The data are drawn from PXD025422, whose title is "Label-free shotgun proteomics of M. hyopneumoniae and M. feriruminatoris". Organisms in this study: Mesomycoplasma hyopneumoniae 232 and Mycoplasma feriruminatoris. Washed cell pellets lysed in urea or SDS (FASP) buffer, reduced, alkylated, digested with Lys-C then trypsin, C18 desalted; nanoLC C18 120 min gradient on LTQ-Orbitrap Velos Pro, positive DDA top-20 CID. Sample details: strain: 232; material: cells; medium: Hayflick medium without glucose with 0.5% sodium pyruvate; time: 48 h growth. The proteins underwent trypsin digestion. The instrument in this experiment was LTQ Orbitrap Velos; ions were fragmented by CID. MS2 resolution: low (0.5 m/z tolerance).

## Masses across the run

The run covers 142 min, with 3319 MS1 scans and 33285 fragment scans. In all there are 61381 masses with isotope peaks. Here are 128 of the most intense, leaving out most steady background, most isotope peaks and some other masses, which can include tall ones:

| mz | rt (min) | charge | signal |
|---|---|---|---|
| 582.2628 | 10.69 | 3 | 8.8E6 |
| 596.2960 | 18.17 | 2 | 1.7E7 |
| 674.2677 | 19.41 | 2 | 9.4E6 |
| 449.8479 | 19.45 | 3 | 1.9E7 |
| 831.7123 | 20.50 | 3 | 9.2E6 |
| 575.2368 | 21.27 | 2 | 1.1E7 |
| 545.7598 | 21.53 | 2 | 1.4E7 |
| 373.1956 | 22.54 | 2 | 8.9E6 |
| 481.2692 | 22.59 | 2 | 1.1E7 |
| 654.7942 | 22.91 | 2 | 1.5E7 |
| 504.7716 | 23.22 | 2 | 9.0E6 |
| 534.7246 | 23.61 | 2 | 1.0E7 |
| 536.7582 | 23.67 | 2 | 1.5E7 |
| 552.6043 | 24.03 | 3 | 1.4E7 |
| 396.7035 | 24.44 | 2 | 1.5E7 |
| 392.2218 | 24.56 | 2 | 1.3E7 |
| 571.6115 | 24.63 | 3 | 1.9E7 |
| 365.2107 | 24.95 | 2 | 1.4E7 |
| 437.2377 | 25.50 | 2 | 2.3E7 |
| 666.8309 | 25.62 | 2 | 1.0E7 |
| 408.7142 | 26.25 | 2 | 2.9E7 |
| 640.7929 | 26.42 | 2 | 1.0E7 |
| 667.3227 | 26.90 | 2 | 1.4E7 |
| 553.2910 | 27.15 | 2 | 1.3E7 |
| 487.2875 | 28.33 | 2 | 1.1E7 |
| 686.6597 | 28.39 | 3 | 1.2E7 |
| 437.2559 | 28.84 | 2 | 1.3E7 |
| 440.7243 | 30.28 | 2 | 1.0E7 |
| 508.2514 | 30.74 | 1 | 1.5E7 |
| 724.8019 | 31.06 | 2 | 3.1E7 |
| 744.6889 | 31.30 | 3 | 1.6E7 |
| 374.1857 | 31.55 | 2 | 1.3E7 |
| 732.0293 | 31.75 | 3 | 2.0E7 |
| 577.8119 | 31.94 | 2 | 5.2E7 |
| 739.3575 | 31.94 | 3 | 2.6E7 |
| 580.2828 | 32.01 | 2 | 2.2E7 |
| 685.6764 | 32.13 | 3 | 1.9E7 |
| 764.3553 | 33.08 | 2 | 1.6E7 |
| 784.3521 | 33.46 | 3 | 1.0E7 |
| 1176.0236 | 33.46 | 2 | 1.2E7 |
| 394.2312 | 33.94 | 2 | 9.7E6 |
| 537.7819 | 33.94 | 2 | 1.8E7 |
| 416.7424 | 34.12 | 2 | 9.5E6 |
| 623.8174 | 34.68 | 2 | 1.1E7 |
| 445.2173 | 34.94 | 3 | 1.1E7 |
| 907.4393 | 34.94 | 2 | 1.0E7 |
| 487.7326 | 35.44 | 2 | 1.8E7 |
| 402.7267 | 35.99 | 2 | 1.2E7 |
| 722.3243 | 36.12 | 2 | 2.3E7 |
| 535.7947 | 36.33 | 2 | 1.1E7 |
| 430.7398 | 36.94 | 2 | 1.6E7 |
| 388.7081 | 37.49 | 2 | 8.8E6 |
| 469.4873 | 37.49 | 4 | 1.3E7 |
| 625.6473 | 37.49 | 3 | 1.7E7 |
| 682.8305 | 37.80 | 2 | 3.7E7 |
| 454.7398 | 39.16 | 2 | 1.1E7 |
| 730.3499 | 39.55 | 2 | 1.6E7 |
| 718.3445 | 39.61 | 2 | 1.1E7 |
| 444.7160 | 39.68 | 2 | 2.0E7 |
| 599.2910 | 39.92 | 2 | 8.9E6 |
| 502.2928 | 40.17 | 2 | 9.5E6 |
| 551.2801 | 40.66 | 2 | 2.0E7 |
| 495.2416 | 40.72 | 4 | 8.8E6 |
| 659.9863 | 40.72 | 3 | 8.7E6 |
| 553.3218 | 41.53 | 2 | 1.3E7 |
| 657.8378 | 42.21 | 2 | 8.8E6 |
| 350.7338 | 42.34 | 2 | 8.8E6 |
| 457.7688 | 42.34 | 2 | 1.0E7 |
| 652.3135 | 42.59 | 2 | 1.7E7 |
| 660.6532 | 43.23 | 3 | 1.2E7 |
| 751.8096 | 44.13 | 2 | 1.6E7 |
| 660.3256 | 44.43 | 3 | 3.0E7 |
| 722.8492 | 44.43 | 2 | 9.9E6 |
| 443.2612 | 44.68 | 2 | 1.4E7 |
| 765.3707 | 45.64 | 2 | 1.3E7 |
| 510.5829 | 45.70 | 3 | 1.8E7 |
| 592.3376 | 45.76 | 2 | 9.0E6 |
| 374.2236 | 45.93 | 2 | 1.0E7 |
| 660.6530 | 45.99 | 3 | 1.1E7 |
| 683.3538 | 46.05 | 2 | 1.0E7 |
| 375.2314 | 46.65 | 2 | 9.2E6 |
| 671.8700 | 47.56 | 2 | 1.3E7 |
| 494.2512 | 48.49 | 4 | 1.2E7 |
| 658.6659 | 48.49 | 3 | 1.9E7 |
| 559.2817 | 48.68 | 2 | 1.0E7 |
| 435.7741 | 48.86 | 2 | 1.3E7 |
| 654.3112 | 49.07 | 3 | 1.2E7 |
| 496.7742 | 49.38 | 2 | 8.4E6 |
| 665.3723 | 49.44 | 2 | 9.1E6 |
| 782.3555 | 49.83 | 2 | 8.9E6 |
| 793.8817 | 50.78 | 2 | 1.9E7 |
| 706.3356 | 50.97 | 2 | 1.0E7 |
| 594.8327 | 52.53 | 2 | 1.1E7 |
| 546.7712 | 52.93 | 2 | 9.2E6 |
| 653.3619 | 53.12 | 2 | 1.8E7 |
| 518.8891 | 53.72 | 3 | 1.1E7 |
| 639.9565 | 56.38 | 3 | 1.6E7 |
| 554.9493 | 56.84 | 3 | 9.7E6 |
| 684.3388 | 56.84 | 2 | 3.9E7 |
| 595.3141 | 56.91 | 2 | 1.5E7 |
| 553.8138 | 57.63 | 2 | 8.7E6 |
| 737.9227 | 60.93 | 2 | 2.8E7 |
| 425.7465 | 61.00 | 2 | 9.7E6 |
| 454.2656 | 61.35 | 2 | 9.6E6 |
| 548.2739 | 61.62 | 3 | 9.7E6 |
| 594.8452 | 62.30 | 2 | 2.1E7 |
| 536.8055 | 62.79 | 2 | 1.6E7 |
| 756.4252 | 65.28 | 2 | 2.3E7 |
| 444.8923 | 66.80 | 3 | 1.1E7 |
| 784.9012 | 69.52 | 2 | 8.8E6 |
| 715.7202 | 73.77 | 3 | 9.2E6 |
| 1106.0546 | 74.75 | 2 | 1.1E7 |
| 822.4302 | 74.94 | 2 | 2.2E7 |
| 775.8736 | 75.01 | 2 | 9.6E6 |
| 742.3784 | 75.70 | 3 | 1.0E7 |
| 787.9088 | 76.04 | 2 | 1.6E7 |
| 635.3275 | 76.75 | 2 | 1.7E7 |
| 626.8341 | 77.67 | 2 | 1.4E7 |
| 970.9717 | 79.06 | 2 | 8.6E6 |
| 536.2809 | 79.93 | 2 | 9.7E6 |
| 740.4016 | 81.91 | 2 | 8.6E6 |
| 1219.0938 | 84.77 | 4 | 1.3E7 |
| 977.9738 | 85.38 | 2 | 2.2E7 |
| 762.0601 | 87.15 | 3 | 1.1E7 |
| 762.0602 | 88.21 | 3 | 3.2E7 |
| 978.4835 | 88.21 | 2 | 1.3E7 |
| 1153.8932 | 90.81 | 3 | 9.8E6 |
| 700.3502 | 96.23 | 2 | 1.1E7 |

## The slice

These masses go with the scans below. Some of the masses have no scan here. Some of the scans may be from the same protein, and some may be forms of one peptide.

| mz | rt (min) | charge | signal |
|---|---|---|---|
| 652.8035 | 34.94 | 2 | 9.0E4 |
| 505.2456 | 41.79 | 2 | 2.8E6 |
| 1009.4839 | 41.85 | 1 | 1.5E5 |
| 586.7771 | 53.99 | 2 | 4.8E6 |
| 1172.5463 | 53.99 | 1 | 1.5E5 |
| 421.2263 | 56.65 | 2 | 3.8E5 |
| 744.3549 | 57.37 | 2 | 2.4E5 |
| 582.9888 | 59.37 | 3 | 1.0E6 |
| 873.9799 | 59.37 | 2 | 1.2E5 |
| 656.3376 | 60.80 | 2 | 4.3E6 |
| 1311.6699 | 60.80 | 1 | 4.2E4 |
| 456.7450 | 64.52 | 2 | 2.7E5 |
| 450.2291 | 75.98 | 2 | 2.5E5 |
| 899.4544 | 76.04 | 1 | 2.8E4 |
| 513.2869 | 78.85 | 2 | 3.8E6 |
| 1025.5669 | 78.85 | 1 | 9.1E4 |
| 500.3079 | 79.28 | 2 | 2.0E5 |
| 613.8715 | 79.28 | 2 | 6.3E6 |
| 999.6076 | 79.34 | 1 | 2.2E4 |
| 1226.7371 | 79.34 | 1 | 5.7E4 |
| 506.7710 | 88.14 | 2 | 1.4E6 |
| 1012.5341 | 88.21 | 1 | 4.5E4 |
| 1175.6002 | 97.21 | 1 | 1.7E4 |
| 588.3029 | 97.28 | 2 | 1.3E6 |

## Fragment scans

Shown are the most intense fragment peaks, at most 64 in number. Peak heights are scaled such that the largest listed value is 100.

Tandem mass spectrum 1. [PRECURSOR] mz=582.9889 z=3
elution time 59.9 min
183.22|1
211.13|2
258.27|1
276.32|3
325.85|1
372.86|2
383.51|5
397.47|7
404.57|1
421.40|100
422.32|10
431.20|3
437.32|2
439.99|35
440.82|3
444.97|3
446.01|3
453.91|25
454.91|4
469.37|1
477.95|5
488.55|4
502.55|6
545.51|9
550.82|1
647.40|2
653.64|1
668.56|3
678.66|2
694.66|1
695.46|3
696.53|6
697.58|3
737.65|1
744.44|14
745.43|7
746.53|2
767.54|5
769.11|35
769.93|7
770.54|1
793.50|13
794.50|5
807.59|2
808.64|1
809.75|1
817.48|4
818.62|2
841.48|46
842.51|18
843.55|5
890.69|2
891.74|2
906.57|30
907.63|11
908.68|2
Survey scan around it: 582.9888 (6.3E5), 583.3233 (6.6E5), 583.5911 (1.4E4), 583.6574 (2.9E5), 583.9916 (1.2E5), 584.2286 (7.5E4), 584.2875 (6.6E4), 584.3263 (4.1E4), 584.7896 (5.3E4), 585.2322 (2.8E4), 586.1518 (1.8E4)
Peak labels: 276.32 y2 +EK; 744.44 y6; 372.86 y6(2+); 841.48 y7 +P; 421.40 y7(2+); 477.95 y8(2+) +L; 769.11 y13(2+); 817.48 y14(2+) +P; 545.51 y14(3+); 211.13 b2 +LP; 793.50 b7; 397.47 b7(2+); 906.57 b8 +L; 453.91 b8(2+); 502.55 b9(2+) +P; 745.43 y6 isotope; 794.50 b7 isotope; 842.51 y7 isotope; 907.63 b8 isotope
Likeliest peptide: LPPKEEVLPPLEEEK
Estimated probability: 99%
From: P110 membrane protein (p110, Q600G1, Mesomycoplasma hyopneumoniae)

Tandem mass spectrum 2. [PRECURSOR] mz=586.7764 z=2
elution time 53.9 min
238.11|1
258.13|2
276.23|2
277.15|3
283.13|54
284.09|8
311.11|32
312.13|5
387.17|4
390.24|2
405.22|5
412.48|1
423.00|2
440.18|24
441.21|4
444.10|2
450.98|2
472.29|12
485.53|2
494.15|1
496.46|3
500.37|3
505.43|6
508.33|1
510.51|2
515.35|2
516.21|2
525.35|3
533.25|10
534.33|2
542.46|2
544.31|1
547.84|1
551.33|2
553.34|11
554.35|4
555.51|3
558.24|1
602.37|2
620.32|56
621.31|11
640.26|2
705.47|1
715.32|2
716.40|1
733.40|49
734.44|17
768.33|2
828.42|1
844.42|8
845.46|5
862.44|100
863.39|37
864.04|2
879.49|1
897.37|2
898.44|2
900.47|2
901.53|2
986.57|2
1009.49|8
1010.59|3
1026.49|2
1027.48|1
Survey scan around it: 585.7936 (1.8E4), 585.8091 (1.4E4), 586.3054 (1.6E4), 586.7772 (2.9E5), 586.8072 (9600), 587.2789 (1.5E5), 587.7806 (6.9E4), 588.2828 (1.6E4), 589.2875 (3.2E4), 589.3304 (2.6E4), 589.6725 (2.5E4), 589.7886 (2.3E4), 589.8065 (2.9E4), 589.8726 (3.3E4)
Peak labels: 276.23 y2 +EK; 405.22 y3 +E; 533.25 y4 +Q; 620.32 y5 +S; 733.40 y6 +L; 862.44 y7 +E; 505.43 y8(2+) +F; 311.11 b2 +YF; 440.18 b3 +E; 553.34 b4 +L; 640.26 b5 +S; 897.37 b7 +QE; 1026.49 b8 +E; 387.17 y3-18; 516.21 y4-17; 715.32 y6-18; 844.42 y7-18; 283.13 a2; 525.35 a4; 441.21 b3 isotope; 534.33 y4 isotope; 554.35 b4 isotope; 621.31 y5 isotope; 734.44 y6 isotope; 863.39 y7 isotope; 1027.48 b8 isotope
Likeliest peptide: YFELSQEEK
Estimated probability: 99%
From: P110 membrane protein (p110, Q600G1, Mesomycoplasma hyopneumoniae)

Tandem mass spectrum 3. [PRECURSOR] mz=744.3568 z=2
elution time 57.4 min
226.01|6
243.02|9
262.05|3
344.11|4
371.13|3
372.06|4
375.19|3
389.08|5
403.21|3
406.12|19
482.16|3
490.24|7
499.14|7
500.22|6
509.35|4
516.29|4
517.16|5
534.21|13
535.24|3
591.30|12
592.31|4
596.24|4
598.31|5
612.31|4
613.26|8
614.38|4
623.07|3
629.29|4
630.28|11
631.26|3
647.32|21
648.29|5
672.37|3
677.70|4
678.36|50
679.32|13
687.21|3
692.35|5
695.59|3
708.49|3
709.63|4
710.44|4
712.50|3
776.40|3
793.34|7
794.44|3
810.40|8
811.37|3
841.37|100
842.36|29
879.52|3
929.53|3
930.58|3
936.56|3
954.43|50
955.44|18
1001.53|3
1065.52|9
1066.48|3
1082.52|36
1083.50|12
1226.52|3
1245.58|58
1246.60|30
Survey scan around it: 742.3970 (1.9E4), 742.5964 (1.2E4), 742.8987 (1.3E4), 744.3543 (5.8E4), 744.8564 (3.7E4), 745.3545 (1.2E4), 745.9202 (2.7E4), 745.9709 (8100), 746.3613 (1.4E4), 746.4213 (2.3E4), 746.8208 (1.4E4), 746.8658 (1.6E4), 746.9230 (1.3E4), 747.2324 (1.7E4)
Peak labels: 262.05 y2 +DK; 375.19 y3 +I; 490.24 y4 +D; 591.30 y5 +T; 678.36 y6 +S; 841.37 y7 +Y; 954.43 y8 +I; 1082.52 y9 +Q; 1245.58 y10 +Y; 243.02 b2 +NQ; 406.12 b3 +Y; 534.21 b4 +Q; 647.32 b5 +I; 810.40 b6 +Y; 1226.52 b10; 1065.52 y9-17; 226.01 b2-17; 389.08 b3-17; 516.29 b4-18; 517.16 b4-17; 629.29 b5-18; 630.28 b5-17; 793.34 b6-17; 879.52 b7-18; 535.24 b4 isotope; 592.31 y5 isotope; 631.26 b5-17 isotope; 648.29 b5 isotope; 679.32 y6 isotope; 794.44 b6-17 isotope; 811.37 b6 isotope; 842.36 y7 isotope; 955.44 y8 isotope; 1066.48 y9-17 isotope; 1083.50 y9 isotope; 1246.60 y10 isotope
Likeliest peptide: NQYQIYSTDIDK
Estimated probability: 99%
From: P110 membrane protein (p110, Q600G1, Mesomycoplasma hyopneumoniae)

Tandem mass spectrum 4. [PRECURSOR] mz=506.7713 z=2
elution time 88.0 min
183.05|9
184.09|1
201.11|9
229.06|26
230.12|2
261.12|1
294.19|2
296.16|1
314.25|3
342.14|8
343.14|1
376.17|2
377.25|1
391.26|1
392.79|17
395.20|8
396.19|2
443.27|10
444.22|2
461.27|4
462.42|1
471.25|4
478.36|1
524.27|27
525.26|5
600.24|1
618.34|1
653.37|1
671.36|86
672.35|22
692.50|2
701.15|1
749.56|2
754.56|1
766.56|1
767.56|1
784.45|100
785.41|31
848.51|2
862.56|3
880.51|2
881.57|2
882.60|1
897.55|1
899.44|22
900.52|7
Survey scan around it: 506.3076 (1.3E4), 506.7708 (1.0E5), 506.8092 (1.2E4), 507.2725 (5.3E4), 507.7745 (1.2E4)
Peak labels: 294.19 y2 +FK; 395.20 y3 +T; 524.27 y4 +E; 671.36 y5 +F; 784.45 y6 +I; 392.79 y6(2+); 899.44 y7 +D; 229.06 b2 +LD; 342.14 b3 +I; 471.25 b4-18; 201.11 a2; 314.25 a3; 461.27 a4; 396.19 y3 isotope; 525.26 y4 isotope; 672.35 y5 isotope; 785.41 y6 isotope; 900.52 y7 isotope
Likeliest peptide: LDIFETFK
Estimated probability: 99%
From: P110 membrane protein (p110, Q600G1, Mesomycoplasma hyopneumoniae)

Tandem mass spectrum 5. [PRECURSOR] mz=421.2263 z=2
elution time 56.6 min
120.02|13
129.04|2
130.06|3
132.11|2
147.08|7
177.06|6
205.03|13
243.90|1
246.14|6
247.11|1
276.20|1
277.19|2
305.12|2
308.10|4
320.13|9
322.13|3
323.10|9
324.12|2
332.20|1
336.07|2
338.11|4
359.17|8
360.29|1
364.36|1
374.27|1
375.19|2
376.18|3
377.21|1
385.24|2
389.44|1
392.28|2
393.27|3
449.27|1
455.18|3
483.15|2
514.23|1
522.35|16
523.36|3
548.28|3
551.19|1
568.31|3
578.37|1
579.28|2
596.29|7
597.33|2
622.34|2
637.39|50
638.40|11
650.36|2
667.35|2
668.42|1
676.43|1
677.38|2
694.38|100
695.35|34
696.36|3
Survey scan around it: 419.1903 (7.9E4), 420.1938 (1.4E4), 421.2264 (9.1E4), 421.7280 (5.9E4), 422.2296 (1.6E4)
Peak labels: 147.08 y1 +K; 246.14 y2 +V; 359.17 y3 +L; 522.35 y4 +Y; 637.39 y5 +D; 694.38 y6 +G; 205.03 b2 +FG; 320.13 b3 +D; 483.15 b4 +Y; 596.29 b5 +L; 130.06 y1-17; 177.06 a2; 455.18 a4; 568.31 a5; 667.35 a6; 360.29 y3 isotope; 523.36 y4 isotope; 597.33 b5 isotope; 638.40 y5 isotope
Likeliest peptide: FGDYLVK
Estimated probability: 99%
From: P110 membrane protein (p110, Q600G1, Mesomycoplasma hyopneumoniae)

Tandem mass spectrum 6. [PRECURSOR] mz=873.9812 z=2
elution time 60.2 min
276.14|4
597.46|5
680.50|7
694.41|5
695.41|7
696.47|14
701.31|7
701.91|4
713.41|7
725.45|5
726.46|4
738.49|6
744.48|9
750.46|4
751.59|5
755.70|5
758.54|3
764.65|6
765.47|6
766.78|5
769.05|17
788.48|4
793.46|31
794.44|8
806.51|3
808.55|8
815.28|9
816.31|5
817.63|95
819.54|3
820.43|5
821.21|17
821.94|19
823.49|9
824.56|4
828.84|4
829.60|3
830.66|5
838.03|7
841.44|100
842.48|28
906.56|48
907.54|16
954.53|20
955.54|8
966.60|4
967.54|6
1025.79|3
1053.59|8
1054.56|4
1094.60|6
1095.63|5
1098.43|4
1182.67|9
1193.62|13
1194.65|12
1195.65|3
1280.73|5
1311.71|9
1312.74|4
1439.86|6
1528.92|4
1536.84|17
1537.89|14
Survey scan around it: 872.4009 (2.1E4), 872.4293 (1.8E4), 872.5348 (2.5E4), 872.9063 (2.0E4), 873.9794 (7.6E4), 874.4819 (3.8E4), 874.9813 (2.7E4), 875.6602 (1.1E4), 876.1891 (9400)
The same neutral mass as scan 1, in a different charge state and at about the same time. Recurring here: scan 1's b7, b8, y2, y6, y7, y13(2+) and y14(2+).
Peak labels: 276.14 y2 +EK; 744.48 y6; 841.44 y7 +P; 954.53 y8 +L; 1053.59 y9 +V; 1182.67 y10 +E; 1311.71 y11 +E; 1439.86 y12 +K; 1536.84 y13 +P; 769.05 y13(2+); 817.63 y14(2+) +P; 694.41 b6; 793.46 b7 +V; 906.56 b8 +L; 823.49 y7-18; 808.55 y14-18(2+); 794.44 b7 isotope; 824.56 y7-18 isotope; 842.48 y7 isotope; 907.54 b8 isotope; 955.54 y8 isotope; 1054.56 y9 isotope; 1312.74 y11 isotope; 1537.89 y13 isotope
Likeliest peptide: LPPKEEVLPPLEEEK
Estimated probability: 99%
From: P110 membrane protein (p110, Q600G1, Mesomycoplasma hyopneumoniae)

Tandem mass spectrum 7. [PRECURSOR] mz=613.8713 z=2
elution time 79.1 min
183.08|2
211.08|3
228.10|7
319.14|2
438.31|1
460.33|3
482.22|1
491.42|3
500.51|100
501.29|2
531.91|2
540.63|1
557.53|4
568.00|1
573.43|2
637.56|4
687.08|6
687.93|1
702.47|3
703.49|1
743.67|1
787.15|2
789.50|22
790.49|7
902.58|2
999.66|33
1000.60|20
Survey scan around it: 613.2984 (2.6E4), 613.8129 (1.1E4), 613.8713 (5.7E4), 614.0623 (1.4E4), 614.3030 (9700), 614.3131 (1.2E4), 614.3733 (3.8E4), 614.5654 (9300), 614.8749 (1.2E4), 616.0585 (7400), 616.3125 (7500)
Peak labels: 460.33 y4; 573.43 y5 +I; 702.47 y6 +E; 789.50 y7 +S; 902.58 y8 +I; 999.66 y9 +P; 500.51 y9(2+); 557.53 y10(2+) +N; 228.10 b2 +LN; 438.31 b4 +PI; 211.08 b2-17; 703.49 y6 isotope; 790.49 y7 isotope; 1000.60 y9 isotope
Likeliest peptide: LNPISEITIVK
Estimated probability: 99%
From: P110 membrane protein (p110, Q600G1, Mesomycoplasma hyopneumoniae)

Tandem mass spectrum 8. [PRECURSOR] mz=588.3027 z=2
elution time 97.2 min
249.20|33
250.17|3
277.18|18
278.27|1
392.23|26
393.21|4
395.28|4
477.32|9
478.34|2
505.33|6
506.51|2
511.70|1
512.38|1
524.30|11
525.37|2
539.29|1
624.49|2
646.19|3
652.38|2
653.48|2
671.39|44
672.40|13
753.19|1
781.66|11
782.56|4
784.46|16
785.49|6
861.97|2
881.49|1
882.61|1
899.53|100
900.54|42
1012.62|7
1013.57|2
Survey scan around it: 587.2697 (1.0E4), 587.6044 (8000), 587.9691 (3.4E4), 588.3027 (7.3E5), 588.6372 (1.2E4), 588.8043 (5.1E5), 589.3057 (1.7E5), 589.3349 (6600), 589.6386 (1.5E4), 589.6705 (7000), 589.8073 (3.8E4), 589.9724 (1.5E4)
Compared with scan 4, the neutral mass is about 163.06 Da heavier. Shared peaks include that scan's y3, y4, y5, y6 and y7. Shifted by that mass: scan 4's b2 to 392.23 (b3 here), b3 to 505.33 (b4 here).
Peak labels: 395.28 y3 +TFK; 524.30 y4 +E; 671.39 y5 +F; 784.46 y6 +I; 899.53 y7 +D; 1012.62 y8 +L; 277.18 b2 +YL; 392.23 b3 +D; 505.33 b4 +I; 652.38 b5 +F; 881.49 y7-18; 249.20 a2; 477.32 a4; 393.21 b3 isotope; 506.51 b4 isotope; 525.37 y4 isotope; 672.40 y5 isotope; 785.49 y6 isotope; 900.54 y7 isotope; 1013.57 y8 isotope
Likeliest peptide: YLDIFETFK
Estimated probability: 99%
From: P110 membrane protein (p110, Q600G1, Mesomycoplasma hyopneumoniae)

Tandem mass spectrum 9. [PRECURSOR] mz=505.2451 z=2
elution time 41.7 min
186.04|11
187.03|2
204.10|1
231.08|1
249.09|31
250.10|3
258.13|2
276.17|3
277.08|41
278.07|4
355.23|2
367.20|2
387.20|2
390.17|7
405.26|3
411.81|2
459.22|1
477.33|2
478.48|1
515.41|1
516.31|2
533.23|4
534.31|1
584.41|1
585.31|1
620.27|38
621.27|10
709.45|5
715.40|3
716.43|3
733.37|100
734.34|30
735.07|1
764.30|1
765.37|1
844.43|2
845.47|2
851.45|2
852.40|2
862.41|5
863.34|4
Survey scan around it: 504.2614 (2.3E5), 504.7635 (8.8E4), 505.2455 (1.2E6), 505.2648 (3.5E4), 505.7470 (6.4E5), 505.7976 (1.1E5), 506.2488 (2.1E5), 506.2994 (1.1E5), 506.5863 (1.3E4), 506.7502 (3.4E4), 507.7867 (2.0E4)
Against scan 2, the neutral mass is about 163.06 Da lighter. The peaks in common include that scan's y2, y3, y4, y5, y6 and y7. Shifted by that mass: that scan's b3 to 277.08 (b2 here), b4 to 390.17 (b3 here), b5 to 477.33 (b4 here), b8 to 863.34 (b7 here).
Peak labels: 276.17 y2 +EK; 405.26 y3 +E; 533.23 y4 +Q; 620.27 y5 +S; 733.37 y6 +L; 367.20 y6(2+); 862.41 y7 +E; 277.08 b2 +FE; 390.17 b3 +L; 477.33 b4 +S; 863.34 b7 +QEE; 715.40 y6-18; 844.43 y7-18; 249.09 a2; 534.31 y4 isotope; 621.27 y5 isotope
Likeliest peptide: FELSQEEK
Estimated probability: 99%
From: P110 membrane protein (p110, Q600G1, Mesomycoplasma hyopneumoniae)

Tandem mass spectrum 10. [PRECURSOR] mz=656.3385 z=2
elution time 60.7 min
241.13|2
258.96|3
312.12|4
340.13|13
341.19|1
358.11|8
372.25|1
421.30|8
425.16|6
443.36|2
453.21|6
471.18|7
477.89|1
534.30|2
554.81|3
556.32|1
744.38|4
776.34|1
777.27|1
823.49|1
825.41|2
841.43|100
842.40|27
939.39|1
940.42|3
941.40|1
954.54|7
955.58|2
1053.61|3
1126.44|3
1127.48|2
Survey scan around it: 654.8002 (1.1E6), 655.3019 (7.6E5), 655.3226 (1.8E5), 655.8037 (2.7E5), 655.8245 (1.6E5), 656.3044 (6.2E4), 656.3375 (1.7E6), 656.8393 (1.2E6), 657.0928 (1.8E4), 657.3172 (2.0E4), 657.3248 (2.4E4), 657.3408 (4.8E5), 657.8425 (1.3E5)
Compared with scan 1, this peptide measures about 435.28 Da lighter. Recurring here: that scan's y6, y7 and y7(2+). Moved by the same mass: scan 1's b7 to 358.11 (b3 here), b8 to 471.18 (b4 here).
Peak labels: 534.30 y4; 744.38 y6 +PL; 841.43 y7 +P; 421.30 y7(2+); 954.54 y8 +L; 1053.61 y9 +V; 258.96 b2 +EE; 358.11 b3 +V; 471.18 b4 +L; 241.13 b2-18; 340.13 b3-18; 453.21 b4-18; 842.40 y7 isotope; 955.58 y8 isotope
Likeliest peptide: EEVLPPLEEEK
Estimated probability: 99%
From: P110 membrane protein (p110, Q600G1, Mesomycoplasma hyopneumoniae)

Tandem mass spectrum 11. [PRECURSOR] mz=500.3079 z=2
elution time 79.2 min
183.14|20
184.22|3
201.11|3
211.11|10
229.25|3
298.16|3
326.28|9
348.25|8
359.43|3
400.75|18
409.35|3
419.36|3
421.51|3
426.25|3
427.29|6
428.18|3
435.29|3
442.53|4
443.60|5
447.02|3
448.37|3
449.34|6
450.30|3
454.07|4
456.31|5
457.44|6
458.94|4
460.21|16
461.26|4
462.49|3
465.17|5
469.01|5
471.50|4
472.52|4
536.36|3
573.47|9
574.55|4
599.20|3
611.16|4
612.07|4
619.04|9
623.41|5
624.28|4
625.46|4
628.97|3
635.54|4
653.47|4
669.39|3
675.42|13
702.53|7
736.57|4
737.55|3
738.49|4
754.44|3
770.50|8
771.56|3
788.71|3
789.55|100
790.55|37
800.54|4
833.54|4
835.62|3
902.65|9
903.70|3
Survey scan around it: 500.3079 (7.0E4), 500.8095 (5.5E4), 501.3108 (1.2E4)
Relative to scan 7, this peptide measures about 227.13 Da lighter. The two peak together, so the shorter may have broken off the longer in the ion source. Recurring here: scan 7's y4, y5, y6, y7 and y8. Moved by the same mass: that scan's b4 to 211.11 (b2 here).
Peak labels: 359.43 y3 +IVK; 460.21 y4 +T; 573.47 y5 +I; 702.53 y6 +E; 789.55 y7 +S; 902.65 y8 +I; 211.11 b2 +PI; 298.16 b3 +S; 427.29 b4 +E; 754.44 b7 +ITI; 229.25 y2-17; 409.35 b4-18; 623.41 b6-18; 736.57 b7-18; 835.62 b8-18; 183.14 a2; 461.26 y4 isotope; 574.55 y5 isotope; 790.55 y7 isotope; 903.70 y8 isotope
Likeliest peptide: PISEITIVK
Estimated probability: 99%
From: P110 membrane protein (p110, Q600G1, Mesomycoplasma hyopneumoniae)

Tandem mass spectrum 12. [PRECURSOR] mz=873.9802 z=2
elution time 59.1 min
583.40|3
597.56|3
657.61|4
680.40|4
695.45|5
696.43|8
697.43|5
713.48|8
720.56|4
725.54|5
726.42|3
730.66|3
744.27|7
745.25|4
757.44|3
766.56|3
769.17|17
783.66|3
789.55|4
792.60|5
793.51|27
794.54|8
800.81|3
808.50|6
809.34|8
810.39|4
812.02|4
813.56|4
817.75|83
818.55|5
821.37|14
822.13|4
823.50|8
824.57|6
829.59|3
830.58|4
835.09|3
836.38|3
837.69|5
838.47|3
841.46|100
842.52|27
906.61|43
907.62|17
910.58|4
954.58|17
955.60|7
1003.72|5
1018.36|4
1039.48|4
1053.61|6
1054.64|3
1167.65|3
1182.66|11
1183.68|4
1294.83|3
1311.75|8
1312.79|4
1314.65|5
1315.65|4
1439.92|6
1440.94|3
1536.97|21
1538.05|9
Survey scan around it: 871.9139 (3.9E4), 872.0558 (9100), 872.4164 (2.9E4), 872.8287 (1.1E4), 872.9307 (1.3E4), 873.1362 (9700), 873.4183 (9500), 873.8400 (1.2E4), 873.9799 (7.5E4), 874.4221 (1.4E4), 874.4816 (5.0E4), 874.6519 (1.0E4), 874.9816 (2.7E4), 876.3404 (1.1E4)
Same neutral mass as scan 1, at another charge. Shared peaks include that scan's b7, b8, y7, y13(2+) and y14(2+).
Peak labels: 841.46 y7; 954.58 y8 +L; 1053.61 y9 +V; 1182.66 y10 +E; 1311.75 y11 +E; 1439.92 y12 +K; 1536.97 y13 +P; 769.17 y13(2+); 817.75 y14(2+) +P; 793.51 b7; 906.61 b8 +L; 1003.72 b9 +P; 823.50 y7-18; 794.54 b7 isotope; 842.52 y7 isotope; 907.62 b8 isotope; 955.60 y8 isotope; 1054.64 y9 isotope; 1183.68 y10 isotope; 1312.79 y11 isotope; 1440.94 y12 isotope; 1538.05 y13 isotope
Likeliest peptide: LPPKEEVLPPLEEEK
Estimated probability: 99%
From: P110 membrane protein (p110, Q600G1, Mesomycoplasma hyopneumoniae)

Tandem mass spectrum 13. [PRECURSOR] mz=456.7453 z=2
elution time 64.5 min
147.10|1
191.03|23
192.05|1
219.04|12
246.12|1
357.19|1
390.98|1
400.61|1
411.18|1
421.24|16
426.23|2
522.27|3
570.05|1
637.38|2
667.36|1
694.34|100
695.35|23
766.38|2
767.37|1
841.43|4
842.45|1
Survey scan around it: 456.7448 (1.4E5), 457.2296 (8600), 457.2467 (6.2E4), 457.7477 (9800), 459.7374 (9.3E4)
Compared with scan 5, the neutral mass is about 71.04 Da heavier. Recurring here: scan 5's y1, y2, y4, y5 and y6.
Peak labels: 147.10 y1 +K; 246.12 y2 +V; 522.27 y4 +YL; 637.38 y5 +D; 694.34 y6 +G; 841.43 y7 +F; 421.24 y7(2+); 219.04 b2 +AF; 766.38 b7; 191.03 a2; 695.35 y6 isotope; 767.37 b7 isotope; 842.45 y7 isotope
Likeliest peptide: AFGDYLVK
Estimated probability: 99%
From: P110 membrane protein (p110, Q600G1, Mesomycoplasma hyopneumoniae)

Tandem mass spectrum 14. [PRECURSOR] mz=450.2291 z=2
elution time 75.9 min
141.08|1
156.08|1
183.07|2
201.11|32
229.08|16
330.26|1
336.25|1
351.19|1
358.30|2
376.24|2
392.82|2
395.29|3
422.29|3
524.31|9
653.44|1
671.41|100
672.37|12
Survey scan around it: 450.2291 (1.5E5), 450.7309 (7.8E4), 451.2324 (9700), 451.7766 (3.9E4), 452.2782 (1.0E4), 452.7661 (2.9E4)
Compared with scan 4, the neutral mass is about 113.08 Da lighter. The peaks in common include scan 4's y3, y4 and y5. Moved by the same mass: that scan's b3 to 229.08 (b2 here).
Peak labels: 395.29 y3 +TFK; 524.31 y4 +E; 671.41 y5 +F; 229.08 b2 +DI; 376.24 b3 +F; 201.11 a2; 672.37 y5 isotope
Likeliest peptide: DIFETFK
Estimated probability: 99%
From: P110 membrane protein (p110, Q600G1, Mesomycoplasma hyopneumoniae)

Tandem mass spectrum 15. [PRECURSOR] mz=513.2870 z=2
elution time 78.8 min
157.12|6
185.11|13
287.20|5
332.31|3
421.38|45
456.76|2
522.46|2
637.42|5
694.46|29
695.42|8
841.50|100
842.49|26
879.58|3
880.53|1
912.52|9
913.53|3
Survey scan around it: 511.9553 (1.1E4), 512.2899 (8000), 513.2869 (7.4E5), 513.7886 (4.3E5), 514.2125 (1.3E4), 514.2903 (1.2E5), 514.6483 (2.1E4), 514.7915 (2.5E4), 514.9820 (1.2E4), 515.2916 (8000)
Against scan 13, the neutral mass is about 113.08 Da heavier. Shared peaks include scan 13's y4, y5, y6, y7 and y7(2+). Shifted by that mass: that scan's b2 to 332.31 (b3 here), b7 to 879.58 (b8 here).
Peak labels: 522.46 y4; 637.42 y5 +D; 694.46 y6 +G; 841.50 y7 +F; 421.38 y7(2+); 912.52 y8 +A; 185.11 b2 +LA; 332.31 b3 +F; 879.58 b8; 157.12 a2; 695.42 y6 isotope; 842.49 y7 isotope; 880.53 b8 isotope; 913.53 y8 isotope
Likeliest peptide: LAFGDYLVK
Estimated probability: 99%
From: P110 membrane protein (p110, Q600G1, Mesomycoplasma hyopneumoniae)

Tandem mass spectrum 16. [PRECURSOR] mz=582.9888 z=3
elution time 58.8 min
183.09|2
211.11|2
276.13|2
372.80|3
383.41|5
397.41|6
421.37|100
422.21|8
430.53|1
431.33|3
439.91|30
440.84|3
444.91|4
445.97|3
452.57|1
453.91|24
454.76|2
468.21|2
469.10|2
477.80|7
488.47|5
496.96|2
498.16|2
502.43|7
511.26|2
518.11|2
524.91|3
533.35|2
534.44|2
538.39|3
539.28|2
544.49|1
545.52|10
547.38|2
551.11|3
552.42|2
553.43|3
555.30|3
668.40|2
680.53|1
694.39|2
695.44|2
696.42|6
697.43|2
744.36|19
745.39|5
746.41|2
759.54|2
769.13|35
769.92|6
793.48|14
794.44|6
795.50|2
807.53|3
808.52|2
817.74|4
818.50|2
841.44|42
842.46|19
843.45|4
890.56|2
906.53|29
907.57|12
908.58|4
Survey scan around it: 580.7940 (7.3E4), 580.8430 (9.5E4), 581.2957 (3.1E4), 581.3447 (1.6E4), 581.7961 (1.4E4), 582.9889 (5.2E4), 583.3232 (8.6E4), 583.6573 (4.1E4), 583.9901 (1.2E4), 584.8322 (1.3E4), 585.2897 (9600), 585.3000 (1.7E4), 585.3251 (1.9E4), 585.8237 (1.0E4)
Same precursor as scan 1. Shared peaks include that scan's y2, y6, y7, y7(2+), y8(2+), y13(2+), y14(2+) and y14(3+).
Peak labels: 276.13 y2 +EK; 534.44 y4 +EE; 744.36 y6 +PL; 841.44 y7 +P; 421.37 y7(2+); 477.80 y8(2+) +L; 769.13 y13(2+); 817.74 y14(2+) +P; 545.52 y14(3+); 694.39 b6; 793.48 b7 +V; 397.41 b7(2+); 906.53 b8 +L; 453.91 b8(2+); 502.43 b9(2+) +P; 745.39 y6 isotope; 794.44 b7 isotope; 842.46 y7 isotope; 907.57 b8 isotope
Likeliest peptide: LPPKEEVLPPLEEEK
Estimated probability: 99%
From: P110 membrane protein (p110, Q600G1, Mesomycoplasma hyopneumoniae)

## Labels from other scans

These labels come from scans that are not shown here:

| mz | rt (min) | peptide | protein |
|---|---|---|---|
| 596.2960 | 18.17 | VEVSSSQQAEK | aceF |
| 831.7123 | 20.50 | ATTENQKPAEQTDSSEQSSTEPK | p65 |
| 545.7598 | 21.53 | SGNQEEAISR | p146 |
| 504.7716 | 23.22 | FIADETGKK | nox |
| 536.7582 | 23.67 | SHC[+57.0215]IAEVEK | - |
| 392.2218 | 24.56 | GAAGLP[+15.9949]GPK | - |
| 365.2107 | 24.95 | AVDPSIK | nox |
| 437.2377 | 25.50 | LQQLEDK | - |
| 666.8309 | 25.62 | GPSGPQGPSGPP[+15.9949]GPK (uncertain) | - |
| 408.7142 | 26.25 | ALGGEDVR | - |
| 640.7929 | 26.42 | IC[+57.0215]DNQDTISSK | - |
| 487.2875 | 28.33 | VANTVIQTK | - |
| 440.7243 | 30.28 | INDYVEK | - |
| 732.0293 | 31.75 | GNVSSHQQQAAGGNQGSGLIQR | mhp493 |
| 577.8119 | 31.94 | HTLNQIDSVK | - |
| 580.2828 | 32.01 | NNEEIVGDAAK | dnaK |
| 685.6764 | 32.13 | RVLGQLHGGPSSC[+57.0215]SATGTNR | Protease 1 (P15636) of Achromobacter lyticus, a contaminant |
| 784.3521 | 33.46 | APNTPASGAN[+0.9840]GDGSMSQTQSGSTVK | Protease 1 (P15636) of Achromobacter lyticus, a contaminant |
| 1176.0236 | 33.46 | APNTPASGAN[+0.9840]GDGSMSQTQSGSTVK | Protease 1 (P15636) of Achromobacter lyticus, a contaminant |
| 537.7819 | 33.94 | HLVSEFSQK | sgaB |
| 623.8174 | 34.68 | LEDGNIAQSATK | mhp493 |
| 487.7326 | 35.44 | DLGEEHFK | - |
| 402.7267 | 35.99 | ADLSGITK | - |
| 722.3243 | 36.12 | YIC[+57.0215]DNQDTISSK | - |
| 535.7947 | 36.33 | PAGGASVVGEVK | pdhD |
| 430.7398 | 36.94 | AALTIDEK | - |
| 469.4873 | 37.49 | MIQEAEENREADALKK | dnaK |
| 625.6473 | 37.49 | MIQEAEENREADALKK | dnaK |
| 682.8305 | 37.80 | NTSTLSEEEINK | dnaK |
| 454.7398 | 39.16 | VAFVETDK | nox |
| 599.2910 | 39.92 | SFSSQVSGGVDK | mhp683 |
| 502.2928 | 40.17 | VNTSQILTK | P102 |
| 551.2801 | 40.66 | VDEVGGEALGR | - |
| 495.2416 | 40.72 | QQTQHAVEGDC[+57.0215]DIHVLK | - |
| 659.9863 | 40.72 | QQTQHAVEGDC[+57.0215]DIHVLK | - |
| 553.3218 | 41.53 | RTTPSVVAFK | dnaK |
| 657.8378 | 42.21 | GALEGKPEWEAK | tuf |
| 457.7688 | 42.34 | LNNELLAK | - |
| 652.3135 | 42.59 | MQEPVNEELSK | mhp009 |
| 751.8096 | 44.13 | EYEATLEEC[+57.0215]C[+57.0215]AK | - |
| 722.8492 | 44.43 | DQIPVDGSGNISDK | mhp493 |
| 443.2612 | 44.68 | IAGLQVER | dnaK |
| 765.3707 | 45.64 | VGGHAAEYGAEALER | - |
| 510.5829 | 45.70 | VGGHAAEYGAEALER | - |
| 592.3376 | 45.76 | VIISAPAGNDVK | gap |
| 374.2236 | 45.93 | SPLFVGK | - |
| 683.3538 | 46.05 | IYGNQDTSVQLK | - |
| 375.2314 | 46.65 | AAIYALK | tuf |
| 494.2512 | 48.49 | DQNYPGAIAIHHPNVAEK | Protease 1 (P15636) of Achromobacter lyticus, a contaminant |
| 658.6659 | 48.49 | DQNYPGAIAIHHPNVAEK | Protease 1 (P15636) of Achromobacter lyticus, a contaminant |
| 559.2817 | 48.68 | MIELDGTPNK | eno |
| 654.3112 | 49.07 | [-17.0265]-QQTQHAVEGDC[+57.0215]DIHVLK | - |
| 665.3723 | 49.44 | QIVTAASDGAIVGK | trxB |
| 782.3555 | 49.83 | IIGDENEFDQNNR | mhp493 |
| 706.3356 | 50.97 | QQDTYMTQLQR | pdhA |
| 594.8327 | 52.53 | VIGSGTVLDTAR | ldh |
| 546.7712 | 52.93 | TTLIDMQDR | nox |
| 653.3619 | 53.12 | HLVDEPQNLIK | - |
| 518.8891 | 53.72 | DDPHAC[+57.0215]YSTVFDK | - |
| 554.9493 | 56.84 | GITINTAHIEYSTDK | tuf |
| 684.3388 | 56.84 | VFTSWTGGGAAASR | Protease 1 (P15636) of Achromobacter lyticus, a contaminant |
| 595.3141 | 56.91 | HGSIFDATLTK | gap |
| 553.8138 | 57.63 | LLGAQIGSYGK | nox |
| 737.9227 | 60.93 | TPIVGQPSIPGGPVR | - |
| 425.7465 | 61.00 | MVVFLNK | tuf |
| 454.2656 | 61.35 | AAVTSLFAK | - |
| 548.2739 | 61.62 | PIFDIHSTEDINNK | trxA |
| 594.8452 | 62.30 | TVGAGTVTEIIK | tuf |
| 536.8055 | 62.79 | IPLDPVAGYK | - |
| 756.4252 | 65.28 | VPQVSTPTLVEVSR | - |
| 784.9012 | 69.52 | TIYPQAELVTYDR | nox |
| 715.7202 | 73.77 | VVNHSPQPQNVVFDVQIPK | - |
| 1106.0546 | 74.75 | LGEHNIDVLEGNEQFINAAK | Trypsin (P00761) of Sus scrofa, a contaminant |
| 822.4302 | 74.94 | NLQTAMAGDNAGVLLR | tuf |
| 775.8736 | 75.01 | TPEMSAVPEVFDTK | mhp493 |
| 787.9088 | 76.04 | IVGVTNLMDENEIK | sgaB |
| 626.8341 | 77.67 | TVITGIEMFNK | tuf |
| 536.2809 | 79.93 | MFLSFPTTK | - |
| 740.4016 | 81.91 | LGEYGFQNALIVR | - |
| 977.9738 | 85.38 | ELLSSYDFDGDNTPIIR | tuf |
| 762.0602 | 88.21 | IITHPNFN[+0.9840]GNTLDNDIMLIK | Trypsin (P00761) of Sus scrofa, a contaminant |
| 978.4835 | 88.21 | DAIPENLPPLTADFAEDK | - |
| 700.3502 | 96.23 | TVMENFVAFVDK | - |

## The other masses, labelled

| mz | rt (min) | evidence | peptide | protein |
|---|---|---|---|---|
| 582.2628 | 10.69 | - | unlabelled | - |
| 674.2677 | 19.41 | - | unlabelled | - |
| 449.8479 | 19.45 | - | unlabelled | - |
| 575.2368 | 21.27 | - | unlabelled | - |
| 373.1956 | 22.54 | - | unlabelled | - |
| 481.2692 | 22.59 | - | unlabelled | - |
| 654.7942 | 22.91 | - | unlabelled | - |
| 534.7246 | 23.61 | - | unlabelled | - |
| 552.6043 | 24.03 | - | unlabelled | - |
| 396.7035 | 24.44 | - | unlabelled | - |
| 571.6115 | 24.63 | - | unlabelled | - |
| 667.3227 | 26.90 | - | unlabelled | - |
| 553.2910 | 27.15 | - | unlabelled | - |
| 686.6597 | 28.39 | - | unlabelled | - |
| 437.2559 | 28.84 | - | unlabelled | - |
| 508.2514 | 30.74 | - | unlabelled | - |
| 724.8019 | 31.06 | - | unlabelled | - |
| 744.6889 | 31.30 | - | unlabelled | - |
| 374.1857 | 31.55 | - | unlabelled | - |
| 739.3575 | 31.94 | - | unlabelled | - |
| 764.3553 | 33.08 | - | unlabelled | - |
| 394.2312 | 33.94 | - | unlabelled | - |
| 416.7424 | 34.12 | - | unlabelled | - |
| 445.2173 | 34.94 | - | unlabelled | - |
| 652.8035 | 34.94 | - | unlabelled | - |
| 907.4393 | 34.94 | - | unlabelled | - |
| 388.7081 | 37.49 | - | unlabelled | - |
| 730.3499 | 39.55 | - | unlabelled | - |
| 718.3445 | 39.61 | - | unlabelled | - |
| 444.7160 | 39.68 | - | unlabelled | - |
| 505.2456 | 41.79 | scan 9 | FELSQEEK | p110 |
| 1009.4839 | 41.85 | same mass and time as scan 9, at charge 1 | FELSQEEK | p110 |
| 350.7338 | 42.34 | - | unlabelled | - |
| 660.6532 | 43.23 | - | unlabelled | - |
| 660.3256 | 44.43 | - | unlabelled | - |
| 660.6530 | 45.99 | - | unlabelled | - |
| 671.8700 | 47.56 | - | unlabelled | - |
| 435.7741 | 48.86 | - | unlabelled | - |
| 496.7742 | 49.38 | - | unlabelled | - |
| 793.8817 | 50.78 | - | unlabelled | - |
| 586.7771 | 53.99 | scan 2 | YFELSQEEK | p110 |
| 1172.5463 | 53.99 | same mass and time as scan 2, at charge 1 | YFELSQEEK | p110 |
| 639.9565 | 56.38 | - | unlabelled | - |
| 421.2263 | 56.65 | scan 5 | FGDYLVK | p110 |
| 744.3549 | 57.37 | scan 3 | NQYQIYSTDIDK | p110 |
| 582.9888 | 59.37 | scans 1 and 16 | LPPKEEVLPPLEEEK | p110 |
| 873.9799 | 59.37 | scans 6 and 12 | LPPKEEVLPPLEEEK | p110 |
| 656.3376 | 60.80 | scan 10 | EEVLPPLEEEK | p110 |
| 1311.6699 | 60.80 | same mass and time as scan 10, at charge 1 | EEVLPPLEEEK | p110 |
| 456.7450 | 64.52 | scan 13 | AFGDYLVK | p110 |
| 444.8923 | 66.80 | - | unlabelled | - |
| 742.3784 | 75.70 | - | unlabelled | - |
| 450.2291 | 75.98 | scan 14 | DIFETFK | p110 |
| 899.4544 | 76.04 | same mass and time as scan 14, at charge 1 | DIFETFK | p110 |
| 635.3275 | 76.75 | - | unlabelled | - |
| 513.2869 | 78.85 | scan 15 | LAFGDYLVK | p110 |
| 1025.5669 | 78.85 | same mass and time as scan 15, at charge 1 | LAFGDYLVK | p110 |
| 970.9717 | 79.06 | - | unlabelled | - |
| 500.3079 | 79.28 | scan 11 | PISEITIVK | p110 |
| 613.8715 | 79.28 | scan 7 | LNPISEITIVK | p110 |
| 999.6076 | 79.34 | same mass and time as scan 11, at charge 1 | PISEITIVK | p110 |
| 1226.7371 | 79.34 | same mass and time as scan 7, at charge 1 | LNPISEITIVK | p110 |
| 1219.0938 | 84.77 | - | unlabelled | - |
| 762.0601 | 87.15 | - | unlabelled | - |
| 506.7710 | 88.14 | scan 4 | LDIFETFK | p110 |
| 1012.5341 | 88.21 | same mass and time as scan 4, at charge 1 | LDIFETFK | p110 |
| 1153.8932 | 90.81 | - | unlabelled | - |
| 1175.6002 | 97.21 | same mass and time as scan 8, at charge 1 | YLDIFETFK | p110 |
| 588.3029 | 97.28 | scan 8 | YLDIFETFK | p110 |

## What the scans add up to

- Scans 1, 2, 3, 4, 5, 6, 7, 8, 9, 10, 11, 12, 13, 14, 15 and 16: 13 peptides of P110 membrane protein (p110, Q600G1, Mesomycoplasma hyopneumoniae). These scans cover residues 791-802, 812-820, 831-856 and 985-1002 of its 1410 residues.